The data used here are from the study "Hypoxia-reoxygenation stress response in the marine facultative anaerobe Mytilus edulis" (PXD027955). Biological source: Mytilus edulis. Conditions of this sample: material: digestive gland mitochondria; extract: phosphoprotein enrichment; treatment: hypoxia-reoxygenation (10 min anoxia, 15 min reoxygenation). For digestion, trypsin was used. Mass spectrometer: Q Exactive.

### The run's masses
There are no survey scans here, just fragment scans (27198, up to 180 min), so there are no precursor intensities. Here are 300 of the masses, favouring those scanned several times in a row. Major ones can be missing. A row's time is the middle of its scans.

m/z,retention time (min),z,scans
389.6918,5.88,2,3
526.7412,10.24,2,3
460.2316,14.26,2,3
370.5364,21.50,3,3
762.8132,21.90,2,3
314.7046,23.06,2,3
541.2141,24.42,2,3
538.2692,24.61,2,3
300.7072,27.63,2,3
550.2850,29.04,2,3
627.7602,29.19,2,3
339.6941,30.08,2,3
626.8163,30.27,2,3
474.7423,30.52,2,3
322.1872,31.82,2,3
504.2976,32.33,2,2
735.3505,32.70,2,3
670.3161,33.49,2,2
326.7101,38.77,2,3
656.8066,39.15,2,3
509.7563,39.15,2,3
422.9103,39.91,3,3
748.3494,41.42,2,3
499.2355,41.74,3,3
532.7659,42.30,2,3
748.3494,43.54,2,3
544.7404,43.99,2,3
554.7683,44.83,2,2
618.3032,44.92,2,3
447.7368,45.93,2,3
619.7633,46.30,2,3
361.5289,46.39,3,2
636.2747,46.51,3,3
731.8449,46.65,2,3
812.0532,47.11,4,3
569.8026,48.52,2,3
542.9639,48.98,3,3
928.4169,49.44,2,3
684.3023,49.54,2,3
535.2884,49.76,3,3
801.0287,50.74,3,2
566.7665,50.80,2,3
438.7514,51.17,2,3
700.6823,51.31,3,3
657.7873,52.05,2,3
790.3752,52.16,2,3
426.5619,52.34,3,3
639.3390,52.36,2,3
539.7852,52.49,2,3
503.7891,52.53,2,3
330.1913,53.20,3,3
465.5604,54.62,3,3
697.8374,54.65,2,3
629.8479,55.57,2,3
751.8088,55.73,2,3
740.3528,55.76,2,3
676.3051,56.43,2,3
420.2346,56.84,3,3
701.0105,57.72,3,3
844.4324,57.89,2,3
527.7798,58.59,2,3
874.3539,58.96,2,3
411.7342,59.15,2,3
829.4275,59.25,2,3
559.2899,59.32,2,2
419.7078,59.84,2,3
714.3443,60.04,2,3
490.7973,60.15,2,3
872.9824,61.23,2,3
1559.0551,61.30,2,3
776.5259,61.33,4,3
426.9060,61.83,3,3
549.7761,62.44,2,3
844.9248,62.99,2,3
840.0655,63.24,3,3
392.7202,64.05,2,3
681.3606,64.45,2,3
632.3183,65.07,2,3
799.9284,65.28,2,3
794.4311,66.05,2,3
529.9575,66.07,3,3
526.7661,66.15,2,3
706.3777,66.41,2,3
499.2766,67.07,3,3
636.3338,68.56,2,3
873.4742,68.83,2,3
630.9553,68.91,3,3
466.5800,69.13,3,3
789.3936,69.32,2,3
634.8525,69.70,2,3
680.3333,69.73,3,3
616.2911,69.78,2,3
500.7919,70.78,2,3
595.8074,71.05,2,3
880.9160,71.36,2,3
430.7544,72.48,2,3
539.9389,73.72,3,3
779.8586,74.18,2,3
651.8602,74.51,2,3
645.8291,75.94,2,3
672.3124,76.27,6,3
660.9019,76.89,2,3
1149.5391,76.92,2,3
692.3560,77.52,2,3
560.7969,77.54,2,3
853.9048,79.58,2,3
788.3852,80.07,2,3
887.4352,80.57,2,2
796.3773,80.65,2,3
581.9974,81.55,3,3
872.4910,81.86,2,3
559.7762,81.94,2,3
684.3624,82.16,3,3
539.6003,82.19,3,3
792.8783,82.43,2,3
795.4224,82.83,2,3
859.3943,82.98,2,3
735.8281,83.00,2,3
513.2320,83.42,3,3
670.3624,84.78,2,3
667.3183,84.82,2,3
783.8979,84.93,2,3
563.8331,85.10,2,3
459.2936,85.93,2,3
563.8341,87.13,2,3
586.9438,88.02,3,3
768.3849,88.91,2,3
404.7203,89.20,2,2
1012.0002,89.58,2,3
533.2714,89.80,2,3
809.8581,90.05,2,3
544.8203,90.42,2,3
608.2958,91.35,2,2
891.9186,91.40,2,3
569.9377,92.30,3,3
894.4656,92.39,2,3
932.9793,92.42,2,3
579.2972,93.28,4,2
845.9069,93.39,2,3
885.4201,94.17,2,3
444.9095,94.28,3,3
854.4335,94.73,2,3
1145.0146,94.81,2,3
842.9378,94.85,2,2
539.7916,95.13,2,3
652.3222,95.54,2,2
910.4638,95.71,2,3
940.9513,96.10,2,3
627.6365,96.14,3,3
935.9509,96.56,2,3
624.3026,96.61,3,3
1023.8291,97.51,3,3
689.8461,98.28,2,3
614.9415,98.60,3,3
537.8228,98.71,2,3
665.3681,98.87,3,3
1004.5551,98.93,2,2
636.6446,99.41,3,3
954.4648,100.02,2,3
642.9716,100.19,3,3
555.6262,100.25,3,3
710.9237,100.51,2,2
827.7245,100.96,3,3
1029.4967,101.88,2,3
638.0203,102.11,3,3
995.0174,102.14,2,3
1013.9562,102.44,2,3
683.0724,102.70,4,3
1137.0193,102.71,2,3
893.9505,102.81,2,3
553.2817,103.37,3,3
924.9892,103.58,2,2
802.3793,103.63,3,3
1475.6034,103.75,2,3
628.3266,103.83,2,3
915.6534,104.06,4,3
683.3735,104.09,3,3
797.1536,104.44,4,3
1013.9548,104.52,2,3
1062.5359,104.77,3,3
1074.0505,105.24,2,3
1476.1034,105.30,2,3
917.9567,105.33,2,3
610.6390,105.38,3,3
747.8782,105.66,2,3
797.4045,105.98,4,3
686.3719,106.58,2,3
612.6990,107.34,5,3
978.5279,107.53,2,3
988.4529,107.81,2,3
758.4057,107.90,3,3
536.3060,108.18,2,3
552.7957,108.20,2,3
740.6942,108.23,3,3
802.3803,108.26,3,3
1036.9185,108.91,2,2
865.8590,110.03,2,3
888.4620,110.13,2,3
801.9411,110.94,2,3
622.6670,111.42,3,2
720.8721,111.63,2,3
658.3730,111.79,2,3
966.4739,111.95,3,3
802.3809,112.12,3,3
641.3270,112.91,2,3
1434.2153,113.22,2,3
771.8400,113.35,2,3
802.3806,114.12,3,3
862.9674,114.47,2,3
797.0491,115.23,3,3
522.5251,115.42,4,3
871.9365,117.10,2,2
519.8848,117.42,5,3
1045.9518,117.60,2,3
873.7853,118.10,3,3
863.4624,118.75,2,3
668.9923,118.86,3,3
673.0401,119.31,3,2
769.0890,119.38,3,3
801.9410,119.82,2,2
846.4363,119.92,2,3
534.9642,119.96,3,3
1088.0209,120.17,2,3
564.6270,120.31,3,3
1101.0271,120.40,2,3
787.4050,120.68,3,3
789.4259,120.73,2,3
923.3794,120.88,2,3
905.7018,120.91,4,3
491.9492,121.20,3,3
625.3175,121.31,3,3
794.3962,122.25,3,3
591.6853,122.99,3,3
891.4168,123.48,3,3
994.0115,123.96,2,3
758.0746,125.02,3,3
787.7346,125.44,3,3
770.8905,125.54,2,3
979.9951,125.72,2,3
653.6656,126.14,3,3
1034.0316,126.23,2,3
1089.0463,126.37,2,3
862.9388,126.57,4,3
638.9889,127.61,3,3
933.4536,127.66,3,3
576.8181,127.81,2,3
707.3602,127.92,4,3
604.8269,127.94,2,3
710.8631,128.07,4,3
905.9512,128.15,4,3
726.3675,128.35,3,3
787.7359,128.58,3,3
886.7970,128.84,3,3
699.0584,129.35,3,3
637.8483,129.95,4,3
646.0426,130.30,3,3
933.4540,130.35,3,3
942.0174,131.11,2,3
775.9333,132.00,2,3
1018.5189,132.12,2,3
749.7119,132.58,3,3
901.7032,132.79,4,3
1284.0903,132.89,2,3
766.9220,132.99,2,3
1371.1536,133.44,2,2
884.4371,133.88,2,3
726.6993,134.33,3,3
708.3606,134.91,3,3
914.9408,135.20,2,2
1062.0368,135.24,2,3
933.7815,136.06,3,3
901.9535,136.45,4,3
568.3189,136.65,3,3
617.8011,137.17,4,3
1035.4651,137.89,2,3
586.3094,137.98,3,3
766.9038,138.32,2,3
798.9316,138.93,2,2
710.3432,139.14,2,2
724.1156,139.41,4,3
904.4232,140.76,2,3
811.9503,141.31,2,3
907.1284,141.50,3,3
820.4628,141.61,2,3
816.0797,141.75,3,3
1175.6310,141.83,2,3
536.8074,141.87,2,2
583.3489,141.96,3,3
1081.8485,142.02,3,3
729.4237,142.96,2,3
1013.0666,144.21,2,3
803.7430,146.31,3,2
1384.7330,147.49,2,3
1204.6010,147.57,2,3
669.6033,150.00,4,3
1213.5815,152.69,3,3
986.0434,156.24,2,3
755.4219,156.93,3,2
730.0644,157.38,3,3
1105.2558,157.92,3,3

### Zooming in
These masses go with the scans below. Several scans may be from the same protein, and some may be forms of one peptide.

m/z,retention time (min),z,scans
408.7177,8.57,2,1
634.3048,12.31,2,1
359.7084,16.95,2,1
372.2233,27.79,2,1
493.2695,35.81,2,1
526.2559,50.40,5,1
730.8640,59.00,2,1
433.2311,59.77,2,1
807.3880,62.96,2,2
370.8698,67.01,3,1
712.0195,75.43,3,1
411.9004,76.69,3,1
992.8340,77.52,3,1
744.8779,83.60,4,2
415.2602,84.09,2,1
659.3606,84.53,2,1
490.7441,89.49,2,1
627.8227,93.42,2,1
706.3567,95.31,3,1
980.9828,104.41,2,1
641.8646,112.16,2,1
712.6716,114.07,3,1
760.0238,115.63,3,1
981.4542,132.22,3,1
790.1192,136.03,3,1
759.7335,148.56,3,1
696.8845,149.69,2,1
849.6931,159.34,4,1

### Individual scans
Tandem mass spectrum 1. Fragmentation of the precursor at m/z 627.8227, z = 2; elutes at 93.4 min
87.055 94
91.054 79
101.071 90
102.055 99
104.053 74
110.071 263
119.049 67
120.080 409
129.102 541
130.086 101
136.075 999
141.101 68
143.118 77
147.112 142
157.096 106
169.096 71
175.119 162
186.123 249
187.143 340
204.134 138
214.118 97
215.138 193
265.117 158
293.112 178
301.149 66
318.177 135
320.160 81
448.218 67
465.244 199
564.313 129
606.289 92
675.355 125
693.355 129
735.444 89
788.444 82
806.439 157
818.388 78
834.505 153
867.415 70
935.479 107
Peptide: GVYELEVFNGK - almost certain, 99%
Peak identities: 87.055 = imm(N), 102.055 = imm(E), 120.080 = imm(F), 129.102 = a2, 130.086 = y1-NH3, 136.075 = imm(Y), 147.112 = y1, 157.096 = b2, 186.123 = y2-H2O, 204.134 = y2, 265.117 = internal-YE-CO, 293.112 = internal-YE, 301.149 = y3-NH3, 318.177 = y3, 320.160 = b3, 448.218 = y4-NH3, 465.244 = y4, 564.313 = y5, 693.355 = y6, 806.439 = y7, 935.479 = y8

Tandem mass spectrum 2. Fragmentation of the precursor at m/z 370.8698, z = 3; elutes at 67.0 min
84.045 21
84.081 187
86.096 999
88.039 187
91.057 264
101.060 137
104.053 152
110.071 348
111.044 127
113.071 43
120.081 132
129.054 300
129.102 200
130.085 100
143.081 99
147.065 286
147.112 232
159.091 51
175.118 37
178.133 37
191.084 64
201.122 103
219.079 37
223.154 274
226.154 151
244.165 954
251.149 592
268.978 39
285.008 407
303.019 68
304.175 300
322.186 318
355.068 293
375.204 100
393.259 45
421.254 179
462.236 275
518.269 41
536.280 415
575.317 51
Peptide: HLAVDISMPK - almost certain, 99%
Peak identities: 84.081 = imm(K-NH3), 86.096 = imm(L/I), 88.039 = imm(D), 104.053 = imm(M), 110.071 = imm(H), 129.102 = y1-H2O, 130.085 = y1-NH3, 147.112 = y1, 191.084 = internal-SM-CO, 201.122 = internal-IS, 219.079 = internal-SM, 223.154 = a2, 226.154 = y2-H2O, 244.165 = y2, 251.149 = b2, 304.175 = b3-H2O, 322.186 = b3, 375.204 = y3, 393.259 = a4, 421.254 = b4, 462.236 = y4, 518.269 = b5-H2O, 536.280 = b5, 575.317 = y5

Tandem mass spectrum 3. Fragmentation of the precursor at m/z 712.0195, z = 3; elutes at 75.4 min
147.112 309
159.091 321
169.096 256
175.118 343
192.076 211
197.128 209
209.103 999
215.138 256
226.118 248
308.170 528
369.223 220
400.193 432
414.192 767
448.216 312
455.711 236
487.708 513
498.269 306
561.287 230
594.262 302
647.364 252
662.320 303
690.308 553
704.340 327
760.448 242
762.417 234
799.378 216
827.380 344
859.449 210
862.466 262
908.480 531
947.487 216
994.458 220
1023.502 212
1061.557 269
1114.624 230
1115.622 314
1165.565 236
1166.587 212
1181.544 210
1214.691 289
Peptide: RFEQEHM(ox)VN(deam)WITSNVVK - about even, 50%; or RFEQEHM(ox)VNWITSNVVK isolated at M+1 - less likely, 20%
Either deamidation, or the instrument picked a heavier isotope.
Peak identities for the first candidate: 147.112 = y1, 159.091 = imm(W), 414.192 = b6^2+, 487.708 = b7^2+, 561.287 = b4, 647.364 = y6, 662.320 = a5, 690.308 = b5, 760.448 = y7, 799.378 = a6, 827.380 = b6, 994.458 = b16^2+, 1061.557 = y9

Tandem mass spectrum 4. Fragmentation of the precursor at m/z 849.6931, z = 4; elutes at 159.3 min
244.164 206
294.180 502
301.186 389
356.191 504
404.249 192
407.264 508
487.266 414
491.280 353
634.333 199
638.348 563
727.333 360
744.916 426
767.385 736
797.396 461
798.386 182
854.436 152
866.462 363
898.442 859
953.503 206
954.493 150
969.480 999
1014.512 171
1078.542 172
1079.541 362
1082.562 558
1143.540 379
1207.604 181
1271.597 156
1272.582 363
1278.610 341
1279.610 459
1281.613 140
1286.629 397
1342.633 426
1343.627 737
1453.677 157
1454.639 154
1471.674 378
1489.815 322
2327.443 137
Peptide: EIFIVDHVFADLM(ox)M(ox)LTPPVLLATYFWGPK - highly likely, 90%
Peak identities: 244.164 = y2, 294.180 = internal-PPV, 301.186 = y3, 407.264 = internal-PPVL, 487.266 = y4, 634.333 = y5, 744.916 = y13^2+, 797.396 = y6, 854.436 = b7, 898.442 = y7, 953.503 = b8, 969.480 = y8, 1082.562 = y9, 1286.629 = b11
Looks chimeric with: NIQAEEM(ox)VEFSSGLK, charge 2, m/z 849.41; its peaks: 356.191 = b3, 404.249 = y4, 491.280 = y5, 638.348 = y6, 767.385 = y7, 866.462 = y8

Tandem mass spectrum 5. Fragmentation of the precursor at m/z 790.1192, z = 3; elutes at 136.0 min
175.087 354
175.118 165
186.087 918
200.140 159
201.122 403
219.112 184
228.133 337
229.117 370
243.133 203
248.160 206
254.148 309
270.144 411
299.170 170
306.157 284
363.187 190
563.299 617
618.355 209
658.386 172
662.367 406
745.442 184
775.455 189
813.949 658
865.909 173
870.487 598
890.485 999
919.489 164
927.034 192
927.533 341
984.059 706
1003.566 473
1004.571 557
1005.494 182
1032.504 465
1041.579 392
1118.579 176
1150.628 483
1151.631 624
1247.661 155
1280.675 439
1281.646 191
Peptide: SSLLNLIAQRPAAIVSDIAGTTR isolated at M+1 - highly likely, 90%
Peak identities: 175.118 = y1, 270.144 = b3-H2O, 618.355 = y6, 813.949 = y16^2+, 870.487 = y17^2+, 919.489 = y9, 927.034 = y18^2+, 927.533 = y18^2+ iso1, 984.059 = y19^2+

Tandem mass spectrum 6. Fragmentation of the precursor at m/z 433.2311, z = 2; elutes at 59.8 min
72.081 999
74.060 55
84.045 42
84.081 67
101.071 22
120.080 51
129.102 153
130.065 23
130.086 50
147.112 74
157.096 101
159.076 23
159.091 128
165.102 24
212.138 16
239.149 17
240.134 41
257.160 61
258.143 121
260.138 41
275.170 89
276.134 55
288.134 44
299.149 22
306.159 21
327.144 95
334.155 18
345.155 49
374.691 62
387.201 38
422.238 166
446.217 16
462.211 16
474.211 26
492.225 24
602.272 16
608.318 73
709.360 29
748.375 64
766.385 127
Peptide: VGTWFQK - almost certain, 99%
Peak identities: 72.081 = imm(V), 74.060 = imm(T), 84.045 = imm(Q-NH3), 84.081 = imm(K-NH3), 101.071 = imm(Q), 120.080 = imm(F), 129.102 = a2, 130.086 = y1-NH3, 147.112 = y1, 157.096 = b2, 159.076 = internal-GT, 159.091 = imm(W), 240.134 = b3-H2O, 257.160 = y2-H2O, 258.143 = b3, 260.138 = internal-TW-CO, 275.170 = y2, 276.134 = internal-FQ, 288.134 = internal-TW, 306.159 = internal-WF-CO, 327.144 = internal-GTW-H2O, 334.155 = internal-WF, 345.155 = internal-GTW, 374.691 = y6-H2O^2+, 422.238 = y3, 462.211 = internal-WFQ, 492.225 = internal-GTWF, 608.318 = y4, 709.360 = y5, 748.375 = y6-H2O, 766.385 = y6

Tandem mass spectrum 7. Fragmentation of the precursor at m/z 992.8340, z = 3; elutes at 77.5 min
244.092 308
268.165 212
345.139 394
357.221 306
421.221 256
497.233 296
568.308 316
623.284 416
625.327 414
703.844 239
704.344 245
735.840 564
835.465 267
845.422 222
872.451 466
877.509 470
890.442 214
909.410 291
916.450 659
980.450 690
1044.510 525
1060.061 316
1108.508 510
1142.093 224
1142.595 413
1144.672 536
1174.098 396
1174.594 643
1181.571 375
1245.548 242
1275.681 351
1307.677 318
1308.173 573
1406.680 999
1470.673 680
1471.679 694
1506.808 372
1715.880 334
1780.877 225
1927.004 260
Peptide: SSSTPAVGGDKPLPVLPQHQAMIEDM(ox)VR - highly likely, 85%
Peak identities: 244.092 = b3-H2O, 268.165 = internal-PAV, 345.139 = b4-H2O, 357.221 = y3-CH4SO, 421.221 = y3, 497.233 = internal-PAVGGD, 623.284 = y10^2+, 703.844 = y12-CH4SO^2+, 704.344 = y12-CH4SO^2+ iso1, 735.840 = y12^2+, 890.442 = y15^2+, 909.410 = y7, 916.450 = y8-CH4SO, 980.450 = y8, 1044.510 = y9-CH4SO, 1108.508 = y9, 1142.093 = y21-CH4SO^2+, 1142.595 = y21-CH4SO^2+ iso1, 1174.098 = y21^2+, 1174.594 = y21^2+ iso1, 1181.571 = y10-CH4SO, 1307.677 = y24^2+, 1308.173 = y24^2+ iso1, 1406.680 = y12-CH4SO, 1470.673 = y12, 1471.679 = y12 iso1, 1506.808 = b16, 1715.880 = y15-CH4SO

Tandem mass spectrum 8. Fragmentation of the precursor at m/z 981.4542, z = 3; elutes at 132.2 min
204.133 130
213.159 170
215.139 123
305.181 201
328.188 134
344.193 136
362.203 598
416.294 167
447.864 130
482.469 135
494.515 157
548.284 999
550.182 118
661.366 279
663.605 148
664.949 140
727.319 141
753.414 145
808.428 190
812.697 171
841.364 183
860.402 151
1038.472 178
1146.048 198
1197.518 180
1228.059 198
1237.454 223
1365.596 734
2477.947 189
Peptide: LVDC(cam)YFVRPVTC(cam)SFC(cam)NDFIWGTGK isolated at M+1 - about even, 50%; or LVDC(cam)YFVRPVTC(cam)SFC(cam)N(deam)DFIWGTGK - less likely, 35%
Either deamidation, or the instrument picked a heavier isotope.
Peak identities for the first candidate: 204.133 = y2, 213.159 = b2, 305.181 = y3, 328.188 = b3, 344.193 = y4-H2O, 362.203 = y4, 548.284 = y5, 661.366 = y6, 808.428 = y7, 1146.048 = y19^2+, 1197.518 = y10

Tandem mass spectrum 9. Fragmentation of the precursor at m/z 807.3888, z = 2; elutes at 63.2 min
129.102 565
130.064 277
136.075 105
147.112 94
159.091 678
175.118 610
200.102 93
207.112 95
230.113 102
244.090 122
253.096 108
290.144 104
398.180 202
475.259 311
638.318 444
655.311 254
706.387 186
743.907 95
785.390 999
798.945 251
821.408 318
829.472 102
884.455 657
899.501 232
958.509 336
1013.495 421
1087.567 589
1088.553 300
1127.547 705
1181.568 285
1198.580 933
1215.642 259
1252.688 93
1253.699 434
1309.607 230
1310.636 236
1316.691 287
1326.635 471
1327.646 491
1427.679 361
Peptide: WTQANEVFYGKDR - almost certain, 99%
Peak identities: 136.075 = imm(Y), 159.091 = imm(W), 175.118 = y1, 200.102 = internal-QA, 230.113 = internal-TQ, 244.090 = internal-NE, 290.144 = y2, 398.180 = b3-H2O, 475.259 = y4, 638.318 = y5, 655.311 = y11-NH3^2+, 785.390 = y6, 884.455 = y7, 1013.495 = y8, 1127.547 = y9, 1181.568 = y10-NH3, 1198.580 = y10, 1309.607 = y11-NH3, 1326.635 = y11, 1327.646 = y11 iso1, 1427.679 = y12

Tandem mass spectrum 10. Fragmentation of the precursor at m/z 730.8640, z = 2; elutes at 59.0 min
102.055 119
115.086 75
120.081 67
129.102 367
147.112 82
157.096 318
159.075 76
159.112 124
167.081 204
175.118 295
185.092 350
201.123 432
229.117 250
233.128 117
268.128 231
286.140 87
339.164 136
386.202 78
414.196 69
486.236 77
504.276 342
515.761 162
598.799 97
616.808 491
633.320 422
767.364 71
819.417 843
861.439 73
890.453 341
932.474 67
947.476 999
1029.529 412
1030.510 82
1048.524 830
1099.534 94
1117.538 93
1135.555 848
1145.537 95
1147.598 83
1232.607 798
Peptide: VEPSTGASVESLER - almost certain, 99%
Peak identities: 102.055 = imm(E), 157.096 = internal-PS-CO, 159.075 = internal-TG, 167.081 = internal-PS-H2O, 175.118 = y1, 185.092 = internal-PS, 201.123 = a2, 229.117 = b2, 268.128 = internal-PST-H2O, 286.140 = internal-PST, 414.196 = internal-PSTGA, 504.276 = y4, 515.761 = y10-H2O^2+, 616.808 = y12^2+, 633.320 = y5, 819.417 = y7, 890.453 = y8, 947.476 = y9, 1030.510 = y10-H2O, 1048.524 = y10, 1117.538 = y11-H2O, 1135.555 = y11, 1232.607 = y12

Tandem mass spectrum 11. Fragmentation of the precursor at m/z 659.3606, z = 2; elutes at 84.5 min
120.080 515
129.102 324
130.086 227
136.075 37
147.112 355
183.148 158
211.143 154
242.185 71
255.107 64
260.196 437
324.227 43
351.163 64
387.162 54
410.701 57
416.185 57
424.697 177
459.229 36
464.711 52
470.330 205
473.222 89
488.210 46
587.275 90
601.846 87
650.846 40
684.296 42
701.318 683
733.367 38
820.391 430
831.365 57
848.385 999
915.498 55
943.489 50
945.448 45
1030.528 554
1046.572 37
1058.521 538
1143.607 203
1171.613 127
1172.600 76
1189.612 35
Peptide: DRDTVNFPILK - almost certain, 99%
Peak identities: 120.080 = imm(F), 129.102 = y1-H2O, 130.086 = y1-NH3, 147.112 = y1, 183.148 = internal-PI-CO, 211.143 = internal-PI, 242.185 = y2-H2O, 255.107 = b2-NH3, 260.196 = y2, 324.227 = internal-PIL, 351.163 = b6^2+, 387.162 = b3, 416.185 = b7-NH3^2+, 424.697 = b7^2+, 464.711 = b8-NH3^2+, 470.330 = y4, 473.222 = b8^2+, 488.210 = b4, 587.275 = b5, 601.846 = y10^2+, 650.846 = p-NH3^2+, 684.296 = b6-NH3, 701.318 = b6, 820.391 = a7, 831.365 = b7-NH3, 848.385 = b7, 1030.528 = a9, 1058.521 = b9, 1143.607 = a10, 1171.613 = b10

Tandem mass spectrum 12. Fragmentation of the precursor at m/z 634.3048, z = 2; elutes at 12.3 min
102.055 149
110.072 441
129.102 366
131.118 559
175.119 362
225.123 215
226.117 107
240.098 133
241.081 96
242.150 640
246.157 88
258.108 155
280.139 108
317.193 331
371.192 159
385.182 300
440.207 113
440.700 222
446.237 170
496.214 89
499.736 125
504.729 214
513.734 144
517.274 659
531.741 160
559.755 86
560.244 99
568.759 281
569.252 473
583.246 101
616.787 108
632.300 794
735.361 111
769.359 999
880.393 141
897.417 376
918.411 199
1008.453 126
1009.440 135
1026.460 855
Peptide: LQEQHDAEAAR - almost certain, 99%
Peak identities: 102.055 = imm(E), 110.072 = imm(H), 175.119 = y1, 225.123 = b2-NH3, 240.098 = internal-QE-H2O, 242.150 = b2, 246.157 = y2, 258.108 = internal-QE, 317.193 = y3, 371.192 = b3, 385.182 = y7^2+, 440.207 = y8-H2O^2+, 440.700 = y8-NH3^2+, 446.237 = y4, 504.729 = y9-H2O^2+, 513.734 = y9^2+, 517.274 = y5, 568.759 = y10-H2O^2+, 569.252 = y10-NH3^2+, 632.300 = y6, 769.359 = y7, 880.393 = y8-NH3, 897.417 = y8, 1008.453 = y9-H2O, 1009.440 = y9-NH3, 1026.460 = y9

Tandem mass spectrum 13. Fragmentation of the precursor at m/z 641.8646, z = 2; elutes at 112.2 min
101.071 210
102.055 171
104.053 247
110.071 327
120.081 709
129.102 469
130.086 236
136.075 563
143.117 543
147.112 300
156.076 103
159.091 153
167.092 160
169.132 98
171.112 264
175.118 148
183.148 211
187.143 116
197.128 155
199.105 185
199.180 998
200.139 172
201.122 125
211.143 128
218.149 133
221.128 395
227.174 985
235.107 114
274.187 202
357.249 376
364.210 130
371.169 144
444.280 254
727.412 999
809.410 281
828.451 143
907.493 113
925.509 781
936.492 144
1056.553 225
Peptide: LLMPTPWSPLK - almost certain, 99%
Peak identities: 104.053 = imm(M), 129.102 = y1-H2O, 130.086 = y1-NH3, 147.112 = y1, 159.091 = imm(W), 171.112 = internal-PT-CO, 183.148 = internal-PL-CO, 199.105 = internal-PT, 199.180 = a2, 211.143 = internal-PL, 227.174 = b2, 357.249 = y3, 364.210 = y6^2+, 371.169 = internal-PWS, 444.280 = y4, 727.412 = y6, 828.451 = y7, 907.493 = y8-H2O, 925.509 = y8, 1056.553 = y9

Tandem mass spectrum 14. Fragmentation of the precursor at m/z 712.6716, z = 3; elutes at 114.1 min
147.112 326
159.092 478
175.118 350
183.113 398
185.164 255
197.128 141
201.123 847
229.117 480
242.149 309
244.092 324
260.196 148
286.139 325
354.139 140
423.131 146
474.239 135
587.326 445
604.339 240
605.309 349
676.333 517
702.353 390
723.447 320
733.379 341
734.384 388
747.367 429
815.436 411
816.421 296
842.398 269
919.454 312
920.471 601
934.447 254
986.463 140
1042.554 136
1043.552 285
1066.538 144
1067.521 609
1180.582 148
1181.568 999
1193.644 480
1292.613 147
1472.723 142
Peptide: LDGAFC(cam)DYTEEDKLAFLK isolated at M+1 - highly likely, 85%
Peak identities: 147.112 = y1, 201.123 = a2, 229.117 = b2, 260.196 = y2, 286.139 = b3, 1193.644 = y10

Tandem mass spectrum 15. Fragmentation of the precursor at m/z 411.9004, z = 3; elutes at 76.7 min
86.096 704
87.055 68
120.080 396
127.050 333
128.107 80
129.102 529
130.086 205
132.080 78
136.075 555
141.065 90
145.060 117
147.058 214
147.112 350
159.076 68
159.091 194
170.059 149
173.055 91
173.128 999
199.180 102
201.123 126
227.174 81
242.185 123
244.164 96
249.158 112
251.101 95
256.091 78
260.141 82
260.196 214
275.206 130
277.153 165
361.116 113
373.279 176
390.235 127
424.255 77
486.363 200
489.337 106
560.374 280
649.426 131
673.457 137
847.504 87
Peptide: SIADC(pam)IATLKK - highly likely, 90%
Peak identities: 86.096 = imm(L/I), 129.102 = y1-H2O, 130.086 = y1-NH3, 147.112 = y1, 173.128 = a2, 201.123 = b2, 242.185 = internal-LK, 244.164 = a3, 275.206 = y2, 361.116 = internal-ADC(pam), 424.255 = y7^2+, 489.337 = y4, 560.374 = y5, 673.457 = y6, 847.504 = y7

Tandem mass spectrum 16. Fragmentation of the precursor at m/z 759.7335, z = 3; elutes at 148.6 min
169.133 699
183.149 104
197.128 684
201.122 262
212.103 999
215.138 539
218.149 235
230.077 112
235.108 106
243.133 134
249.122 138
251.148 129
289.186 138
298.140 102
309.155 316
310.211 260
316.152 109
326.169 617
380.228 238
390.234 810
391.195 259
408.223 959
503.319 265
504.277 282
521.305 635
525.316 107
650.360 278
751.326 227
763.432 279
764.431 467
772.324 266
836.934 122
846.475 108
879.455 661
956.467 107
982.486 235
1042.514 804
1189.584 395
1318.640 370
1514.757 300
Peptide: ELPNPVIPVEFYDNFITAAK - almost certain, 99%
Peak identities: 169.133 = internal-PV-CO, 197.128 = internal-PV, 201.122 = y2-NH3, 212.103 = internal-PN, 215.138 = a2, 218.149 = y2, 230.077 = internal-DN, 243.133 = b2, 289.186 = y3, 309.155 = internal-PNP, 310.211 = internal-PVI, 326.169 = internal-PVE, 390.234 = y4, 408.223 = internal-PNPV, 503.319 = y5, 521.305 = internal-PNPVI, 751.326 = internal-PVEFYD, 763.432 = b7, 764.431 = y7, 879.455 = y8, 1042.514 = y9, 1189.584 = y10, 1318.640 = y11, 1514.757 = y13

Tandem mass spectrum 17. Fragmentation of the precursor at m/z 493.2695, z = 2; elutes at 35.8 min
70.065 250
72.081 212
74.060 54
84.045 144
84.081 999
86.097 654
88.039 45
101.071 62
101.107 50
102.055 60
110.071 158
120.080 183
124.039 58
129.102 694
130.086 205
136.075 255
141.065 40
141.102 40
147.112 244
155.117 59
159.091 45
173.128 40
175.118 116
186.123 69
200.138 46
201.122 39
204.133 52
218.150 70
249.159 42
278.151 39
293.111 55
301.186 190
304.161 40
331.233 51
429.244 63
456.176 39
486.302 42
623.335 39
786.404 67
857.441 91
Peptide: KAYYELAK - almost certain, 99%
Peak identities: 84.045 = imm(E-H2O), 84.081 = imm(K-NH3), 86.097 = imm(L/I), 101.107 = a1, 102.055 = imm(E), 129.102 = y1-H2O, 130.086 = y1-NH3, 136.075 = imm(Y), 147.112 = y1, 200.138 = b2, 201.122 = y2-NH3, 218.150 = y2, 331.233 = y3, 456.176 = internal-YYE, 623.335 = y5, 786.404 = y6, 857.441 = y7

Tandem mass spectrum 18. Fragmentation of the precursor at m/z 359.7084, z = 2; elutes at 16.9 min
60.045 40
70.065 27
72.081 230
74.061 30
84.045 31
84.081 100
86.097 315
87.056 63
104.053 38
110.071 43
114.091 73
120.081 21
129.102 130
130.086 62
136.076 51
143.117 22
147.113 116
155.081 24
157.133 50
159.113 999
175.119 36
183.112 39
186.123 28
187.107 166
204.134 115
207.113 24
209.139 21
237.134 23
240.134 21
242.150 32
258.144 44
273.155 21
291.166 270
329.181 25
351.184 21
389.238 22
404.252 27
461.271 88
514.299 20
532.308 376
Peptide: SVAGISGK - almost certain, 99%
Peak identities: 60.045 = a1, 72.081 = imm(V), 84.081 = imm(K-NH3), 86.097 = imm(L/I), 129.102 = y1-H2O, 130.086 = y1-NH3, 147.113 = y1, 159.113 = a2, 186.123 = y2-H2O, 187.107 = b2, 204.134 = y2, 240.134 = b3-H2O, 242.150 = internal-AGI, 258.144 = b3, 273.155 = y3-H2O, 291.166 = y3, 329.181 = internal-AGIS, 404.252 = y4, 461.271 = y5, 514.299 = y6-H2O, 532.308 = y6

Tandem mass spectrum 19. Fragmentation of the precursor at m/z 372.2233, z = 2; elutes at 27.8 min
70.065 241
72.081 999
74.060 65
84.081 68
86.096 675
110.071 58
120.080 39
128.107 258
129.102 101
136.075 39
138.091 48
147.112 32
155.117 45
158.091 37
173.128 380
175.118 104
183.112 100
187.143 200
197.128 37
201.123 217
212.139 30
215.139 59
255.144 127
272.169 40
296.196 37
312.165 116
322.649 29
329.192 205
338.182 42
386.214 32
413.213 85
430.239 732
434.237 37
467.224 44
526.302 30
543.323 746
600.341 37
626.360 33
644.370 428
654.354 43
Peptide: VTITGPR - almost certain, 99%
Peak identities: 70.065 = imm(P), 72.081 = imm(V), 74.060 = imm(T), 86.096 = imm(L/I), 158.091 = y1-NH3, 173.128 = a2, 175.118 = y1, 183.112 = b2-H2O, 187.143 = internal-TI-CO, 197.128 = internal-TI-H2O, 201.123 = b2, 215.139 = internal-TI, 255.144 = y2-NH3, 272.169 = y2, 296.196 = b3-H2O, 312.165 = y3-NH3, 329.192 = y3, 413.213 = y4-NH3, 430.239 = y4, 526.302 = y5-NH3, 543.323 = y5, 626.360 = y6-H2O, 644.370 = y6

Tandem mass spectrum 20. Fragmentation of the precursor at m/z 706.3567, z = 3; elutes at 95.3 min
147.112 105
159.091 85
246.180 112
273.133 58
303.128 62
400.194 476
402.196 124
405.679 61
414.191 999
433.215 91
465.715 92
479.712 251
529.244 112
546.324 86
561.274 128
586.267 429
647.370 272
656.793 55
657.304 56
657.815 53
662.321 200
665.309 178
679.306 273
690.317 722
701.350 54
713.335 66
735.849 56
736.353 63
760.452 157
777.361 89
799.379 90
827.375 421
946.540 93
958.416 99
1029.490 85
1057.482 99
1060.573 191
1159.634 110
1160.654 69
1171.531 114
Peptide: RFEQEHMVNWITSNVVK - almost certain, 99%
Peak identities: 147.112 = y1, 159.091 = imm(W), 246.180 = y2, 303.128 = internal-TSN, 400.194 = internal-VNW, 402.196 = internal-TSNV, 405.679 = b6-NH3^2+, 414.191 = b6^2+, 433.215 = b3, 479.712 = b7^2+, 529.244 = b8^2+, 546.324 = y5, 561.274 = b4, 586.267 = b9^2+, 647.370 = y6, 662.321 = a5, 679.306 = b10^2+, 690.317 = b5, 735.849 = b11^2+, 736.353 = b11^2+ iso1, 760.452 = y7, 777.361 = b12-H2O^2+, 799.379 = a6, 827.375 = b6, 946.540 = y8, 958.416 = b7, 1029.490 = a8, 1057.482 = b8, 1060.573 = y9, 1159.634 = y10, 1171.531 = b9

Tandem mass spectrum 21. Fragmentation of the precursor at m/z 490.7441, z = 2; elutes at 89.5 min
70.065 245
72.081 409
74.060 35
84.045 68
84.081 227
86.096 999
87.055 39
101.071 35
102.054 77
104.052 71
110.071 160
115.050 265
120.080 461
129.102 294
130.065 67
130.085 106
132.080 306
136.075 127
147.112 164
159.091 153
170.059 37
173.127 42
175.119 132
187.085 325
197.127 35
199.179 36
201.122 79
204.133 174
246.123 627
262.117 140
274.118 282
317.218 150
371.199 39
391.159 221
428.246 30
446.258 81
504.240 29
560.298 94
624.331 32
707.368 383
Peptide: SWFNELGK - almost certain, 99%
Peak identities: 84.045 = imm(E-H2O), 84.081 = imm(K-NH3), 86.096 = imm(L/I), 87.055 = imm(N), 102.054 = imm(E), 120.080 = imm(F), 129.102 = y1-H2O, 130.085 = y1-NH3, 147.112 = y1, 159.091 = imm(W), 204.133 = y2, 246.123 = a2, 262.117 = internal-FN, 274.118 = b2, 317.218 = y3, 391.159 = internal-FNE, 428.246 = y4-H2O, 446.258 = y4, 504.240 = internal-FNEL, 560.298 = y5, 707.368 = y6

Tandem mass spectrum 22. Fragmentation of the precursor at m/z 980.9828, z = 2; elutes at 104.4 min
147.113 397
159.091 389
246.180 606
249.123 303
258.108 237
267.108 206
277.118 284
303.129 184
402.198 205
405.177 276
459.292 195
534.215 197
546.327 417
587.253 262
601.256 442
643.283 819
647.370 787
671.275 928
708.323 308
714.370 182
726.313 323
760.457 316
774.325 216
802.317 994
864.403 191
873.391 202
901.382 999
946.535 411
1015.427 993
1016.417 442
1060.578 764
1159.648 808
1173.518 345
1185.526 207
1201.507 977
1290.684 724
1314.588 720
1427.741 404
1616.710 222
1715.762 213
Relative to scan 20, this peptide measures about 156.10 Da lighter. Shared peaks include that scan's y1, y2, y5, y6, y7, y8, y9 and y10. Shifted by that mass: scan 20's b3 to 277.118 (b2 here), b4 to 405.177 (b3 here), b5 to 534.215 (b4 here), b6 to 671.275 (b5 here), b7 to 802.317 (b6 here).
Peptide: FEQEHMVNWITSNVVK - almost certain, 99%
Peak identities: 147.113 = y1, 159.091 = imm(W), 246.180 = y2, 249.123 = a2, 258.108 = internal-EQ, 267.108 = internal-EH, 277.118 = b2, 303.129 = internal-TSN, 402.198 = internal-TSNV, 405.177 = b3, 459.292 = y4, 534.215 = b4, 546.327 = y5, 601.256 = b9^2+, 643.283 = a5, 647.370 = y6, 671.275 = b5, 708.323 = b11^2+, 714.370 = y12^2+, 760.457 = y7, 774.325 = a6, 802.317 = b6, 873.391 = a7, 901.382 = b7, 946.535 = y8, 1015.427 = b8, 1060.578 = y9, 1159.648 = y10, 1173.518 = a9, 1201.507 = b9, 1290.684 = y11, 1314.588 = b10, 1427.741 = y12, 1616.710 = b13

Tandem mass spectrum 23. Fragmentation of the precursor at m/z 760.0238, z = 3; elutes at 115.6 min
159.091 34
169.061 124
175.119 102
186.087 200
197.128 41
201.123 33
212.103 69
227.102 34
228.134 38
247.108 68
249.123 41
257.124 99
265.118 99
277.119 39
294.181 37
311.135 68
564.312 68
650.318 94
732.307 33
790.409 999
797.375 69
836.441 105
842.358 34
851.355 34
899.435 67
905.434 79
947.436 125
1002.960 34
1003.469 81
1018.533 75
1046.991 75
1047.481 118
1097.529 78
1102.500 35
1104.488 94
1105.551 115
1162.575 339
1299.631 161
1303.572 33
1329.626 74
Peptide: GQAQGFENFHGSIDPEELFR - almost certain, 99%
Peak identities: 169.061 = b2-NH3, 175.119 = y1, 186.087 = b2, 201.123 = internal-SI, 227.102 = internal-PE, 249.123 = internal-FE-CO, 257.124 = b3, 277.119 = internal-FE, 564.312 = y4, 650.318 = y11^2+, 790.409 = y6, 905.434 = y7, 947.436 = y16^2+, 1002.960 = y17-NH3^2+, 1046.991 = y18^2+, 1102.500 = y19-NH3^2+, 1105.551 = y9, 1162.575 = y10, 1299.631 = y11

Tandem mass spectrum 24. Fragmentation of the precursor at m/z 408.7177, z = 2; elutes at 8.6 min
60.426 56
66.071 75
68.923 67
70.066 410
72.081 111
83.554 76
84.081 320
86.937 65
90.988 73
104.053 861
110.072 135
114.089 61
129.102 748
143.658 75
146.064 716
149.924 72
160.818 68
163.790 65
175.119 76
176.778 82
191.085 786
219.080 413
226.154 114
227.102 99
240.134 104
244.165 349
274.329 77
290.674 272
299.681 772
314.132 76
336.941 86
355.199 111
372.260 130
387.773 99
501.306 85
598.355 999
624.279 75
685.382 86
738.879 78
Peptide: MSPEKPK - almost certain, 99%
Peak identities: 70.066 = imm(P), 84.081 = imm(K-NH3), 104.053 = imm(M), 129.102 = y1-H2O, 191.085 = a2, 219.080 = b2, 226.154 = y2-H2O, 227.102 = internal-PE, 244.165 = y2, 290.674 = y5-H2O^2+, 299.681 = y5^2+, 314.132 = internal-SPE, 355.199 = internal-PEK, 372.260 = y3, 501.306 = y4, 598.355 = y5, 685.382 = y6

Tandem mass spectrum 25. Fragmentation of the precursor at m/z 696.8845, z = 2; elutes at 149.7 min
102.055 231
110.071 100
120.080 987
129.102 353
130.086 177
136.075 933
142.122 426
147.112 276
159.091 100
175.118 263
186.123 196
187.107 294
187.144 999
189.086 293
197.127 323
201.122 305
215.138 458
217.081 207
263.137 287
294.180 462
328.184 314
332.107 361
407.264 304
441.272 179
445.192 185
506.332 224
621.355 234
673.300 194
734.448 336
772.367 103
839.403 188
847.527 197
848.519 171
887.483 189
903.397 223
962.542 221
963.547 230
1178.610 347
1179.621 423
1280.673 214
Peptide: ITSEDILDVIFK - almost certain, 99%
Peak identities: 102.055 = imm(E), 120.080 = imm(F), 129.102 = y1-H2O, 130.086 = y1-NH3, 147.112 = y1, 187.144 = a2, 189.086 = internal-TS, 197.127 = b2-H2O, 215.138 = b2, 217.081 = internal-SE, 294.180 = y2, 328.184 = internal-LDV, 332.107 = internal-SED, 407.264 = y3, 441.272 = internal-ILDV, 445.192 = internal-SEDI, 506.332 = y4, 621.355 = y5, 734.448 = y6, 847.527 = y7, 962.542 = y8, 963.547 = y8 iso1

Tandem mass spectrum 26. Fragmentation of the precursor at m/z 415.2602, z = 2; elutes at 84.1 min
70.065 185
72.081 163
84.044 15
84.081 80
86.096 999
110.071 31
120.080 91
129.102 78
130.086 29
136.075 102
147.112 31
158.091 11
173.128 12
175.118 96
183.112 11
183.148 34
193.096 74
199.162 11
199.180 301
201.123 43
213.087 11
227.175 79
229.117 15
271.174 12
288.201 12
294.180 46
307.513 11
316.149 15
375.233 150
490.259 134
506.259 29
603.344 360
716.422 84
Peptide: LLLDSIR - more likely than not, 75%; or IIIDSIR - less likely, 20%
Mass alone cannot separate the I and L versions.
Peak identities for the first candidate: 86.096 = imm(L/I), 158.091 = y1-NH3, 173.128 = internal-SI-CO, 175.118 = y1, 183.112 = internal-SI-H2O, 199.180 = a2, 201.123 = internal-SI, 227.175 = b2, 229.117 = internal-LD, 271.174 = y2-NH3, 288.201 = y2, 316.149 = internal-LDS, 375.233 = y3, 490.259 = y4, 603.344 = y5, 716.422 = y6

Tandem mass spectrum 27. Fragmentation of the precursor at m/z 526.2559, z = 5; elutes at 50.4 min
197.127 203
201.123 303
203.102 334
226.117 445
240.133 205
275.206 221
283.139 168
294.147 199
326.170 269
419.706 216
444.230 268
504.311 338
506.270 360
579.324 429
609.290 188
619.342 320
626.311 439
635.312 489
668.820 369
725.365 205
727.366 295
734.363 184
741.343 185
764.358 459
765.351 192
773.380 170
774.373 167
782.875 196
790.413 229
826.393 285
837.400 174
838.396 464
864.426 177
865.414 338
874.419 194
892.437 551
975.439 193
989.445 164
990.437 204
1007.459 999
Peptide: no confident match

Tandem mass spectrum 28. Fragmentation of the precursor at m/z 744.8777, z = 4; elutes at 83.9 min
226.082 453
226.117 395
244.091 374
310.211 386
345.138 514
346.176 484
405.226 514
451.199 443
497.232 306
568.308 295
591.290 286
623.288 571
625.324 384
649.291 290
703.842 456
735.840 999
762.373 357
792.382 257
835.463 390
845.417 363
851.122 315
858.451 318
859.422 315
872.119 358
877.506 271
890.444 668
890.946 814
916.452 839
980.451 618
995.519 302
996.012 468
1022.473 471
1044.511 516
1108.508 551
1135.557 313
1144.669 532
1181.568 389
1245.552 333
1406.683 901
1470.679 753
Same neutral mass as scan 7, at another charge, but 6 min later. A modification may sit on another residue here, which would move the fragments between the two sites. The peaks in common include that scan's y8, y9, y10^2+, y12, y12^2+ and y15^2+.
Peptide: SSSTPAVGGDKPLPVLPQHQAM(ox)IEDMVR - highly likely, 90%
Peak identities: 226.117 = internal-PQ, 244.091 = b3-H2O, 310.211 = internal-LPV, 345.138 = b4-H2O, 405.226 = y3, 497.232 = internal-PAVGGD, 591.290 = y10-CH4SO^2+, 623.288 = y10^2+, 649.291 = y5, 703.842 = y12-CH4SO^2+, 735.840 = y12^2+, 762.373 = y6, 792.382 = y13^2+, 845.417 = y7-CH4SO, 858.451 = y15-CH4SO^2+, 872.119 = y24^3+, 890.444 = y15^2+, 890.946 = y15^2+ iso1, 916.452 = y8-CH4SO, 980.451 = y8, 995.519 = y17^2+, 996.012 = y17^2+ iso1, 1044.511 = y9-CH4SO, 1108.508 = y9, 1181.568 = y10-CH4SO, 1245.552 = y10, 1406.683 = y12-CH4SO, 1470.679 = y12

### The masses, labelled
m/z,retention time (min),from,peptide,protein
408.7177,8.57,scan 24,MSPEKPK,ATP synthase subunit b (A0A8S3S1F7)
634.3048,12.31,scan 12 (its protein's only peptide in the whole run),LQEQHDAEAAR,SELS (A0A8S3SWY0) (rests on one peptide)
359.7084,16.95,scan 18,SVAGISGK,ER lumen protein-retaining receptor (A0A8S3SLK5)
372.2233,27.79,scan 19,VTITGPR,Large ribosomal subunit protein uL6 (A0A8S3T6V3)
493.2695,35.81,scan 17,KAYYELAK,DNAJA3 (A0A8S3PYN7)
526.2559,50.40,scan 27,not assigned,-
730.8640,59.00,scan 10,VEPSTGASVESLER,Uncharacterized protein (A0A8S3U1C7)
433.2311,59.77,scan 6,VGTWFQK,ATP synthase subunit b (A0A8S3S1F7)
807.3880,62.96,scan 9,WTQANEVFYGKDR,ATP synthase subunit b (A0A8S3S1F7)
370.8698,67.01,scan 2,HLAVDISMPK,Large ribosomal subunit protein uL6 (A0A8S3T6V3)
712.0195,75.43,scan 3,RFEQEHM(ox)VN(deam)WITSNVVK (uncertain),"ATP synthase subunit b (A0A8S3S1F7), if the peptide is right"
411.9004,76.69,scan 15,SIADC(pam)IATLKK,ATP synthase subunit b (A0A8S3S1F7)
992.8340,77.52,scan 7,SSSTPAVGGDKPLPVLPQHQAMIEDM(ox)VR,ATP synthase subunit b (A0A8S3S1F7)
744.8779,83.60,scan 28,SSSTPAVGGDKPLPVLPQHQAM(ox)IEDMVR,ATP synthase subunit b (A0A8S3S1F7)
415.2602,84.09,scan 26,LLLDSIR (I or L uncertain),CYTH (A0A8S3RV55)
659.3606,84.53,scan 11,DRDTVNFPILK,ATP synthase subunit b (A0A8S3S1F7)
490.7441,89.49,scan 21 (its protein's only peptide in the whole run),SWFNELGK,Polypeptide N-acetylgalactosaminyltransferase (A0A8S3PXW3) (rests on one peptide)
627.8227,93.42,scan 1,GVYELEVFNGK,NIPSNAP domain-containing protein (A0A8S3UX47)
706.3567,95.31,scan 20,RFEQEHMVNWITSNVVK,ATP synthase subunit b (A0A8S3S1F7)
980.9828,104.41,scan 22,FEQEHMVNWITSNVVK,ATP synthase subunit b (A0A8S3S1F7)
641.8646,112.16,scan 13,LLMPTPWSPLK,NIPSNAP domain-containing protein (A0A8S3UX47)
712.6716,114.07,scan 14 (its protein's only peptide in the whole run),LDGAFC(cam)DYTEEDKLAFLK isolated at M+1,Udp (A0A8S3SUU6) (rests on one peptide)
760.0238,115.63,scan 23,GQAQGFENFHGSIDPEELFR,DNAJA3 (A0A8S3PYN7)
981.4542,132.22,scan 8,LVDC(cam)YFVRPVTC(cam)SFC(cam)NDFIWGTGK isolated at M+1 (uncertain),PIK3R1_2_3 (A0A8S3S046)
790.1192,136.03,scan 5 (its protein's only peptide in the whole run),SSLLNLIAQRPAAIVSDIAGTTR isolated at M+1,MnmE (A0A8S3TYR5) (rests on one peptide)
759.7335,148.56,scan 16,ELPNPVIPVEFYDNFITAAK,PIK3R1_2_3 (A0A8S3S046)
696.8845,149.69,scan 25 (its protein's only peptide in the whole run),ITSEDILDVIFK,MnmE (A0A8S3TYR5) (rests on one peptide)
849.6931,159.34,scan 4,EIFIVDHVFADLM(ox)M(ox)LTPPVLLATYFWGPK,ATP synthase subunit b (A0A8S3S1F7)

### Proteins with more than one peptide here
- Scans 1 and 13: 2 peptides of NIPSNAP domain-containing protein (MEDL_61900, A0A8S3UX47). These scans cover residues 141-151 and 206-216 of its 216 residues.
- Scans 2 and 19: 2 peptides of Large ribosomal subunit protein uL6 (MEDL_39267, A0A8S3T6V3). These scans cover residues 65-71 and 80-89 of its 230 residues.
- Scans 4, 6, 7, 9, 11, 15, 20, 22, 24 and 28: 9 peptides of ATP synthase subunit b (MEDL_26226, A0A8S3S1F7). These scans cover residues 30-86, 124-159, 243-259 and 269-279 of its 288 residues. Scan 3 may belong here too.
- Scans 5 and 25: 2 peptides of MnmE (MEDL_46574, A0A8S3TYR5). These scans cover residues 538-560 and 780-791 of its 797 residues.
- Scans 8 and 16: 2 peptides of PIK3R1_2_3 (MEDL_24458, A0A8S3S046). These scans cover residues 1827-1850 and 2142-2161 of its 2672 residues.
- Scans 17 and 23: 2 peptides of DNAJA3 (MEDL_4675, A0A8S3PYN7). These scans cover residues 96-103 and 161-180 of its 534 residues.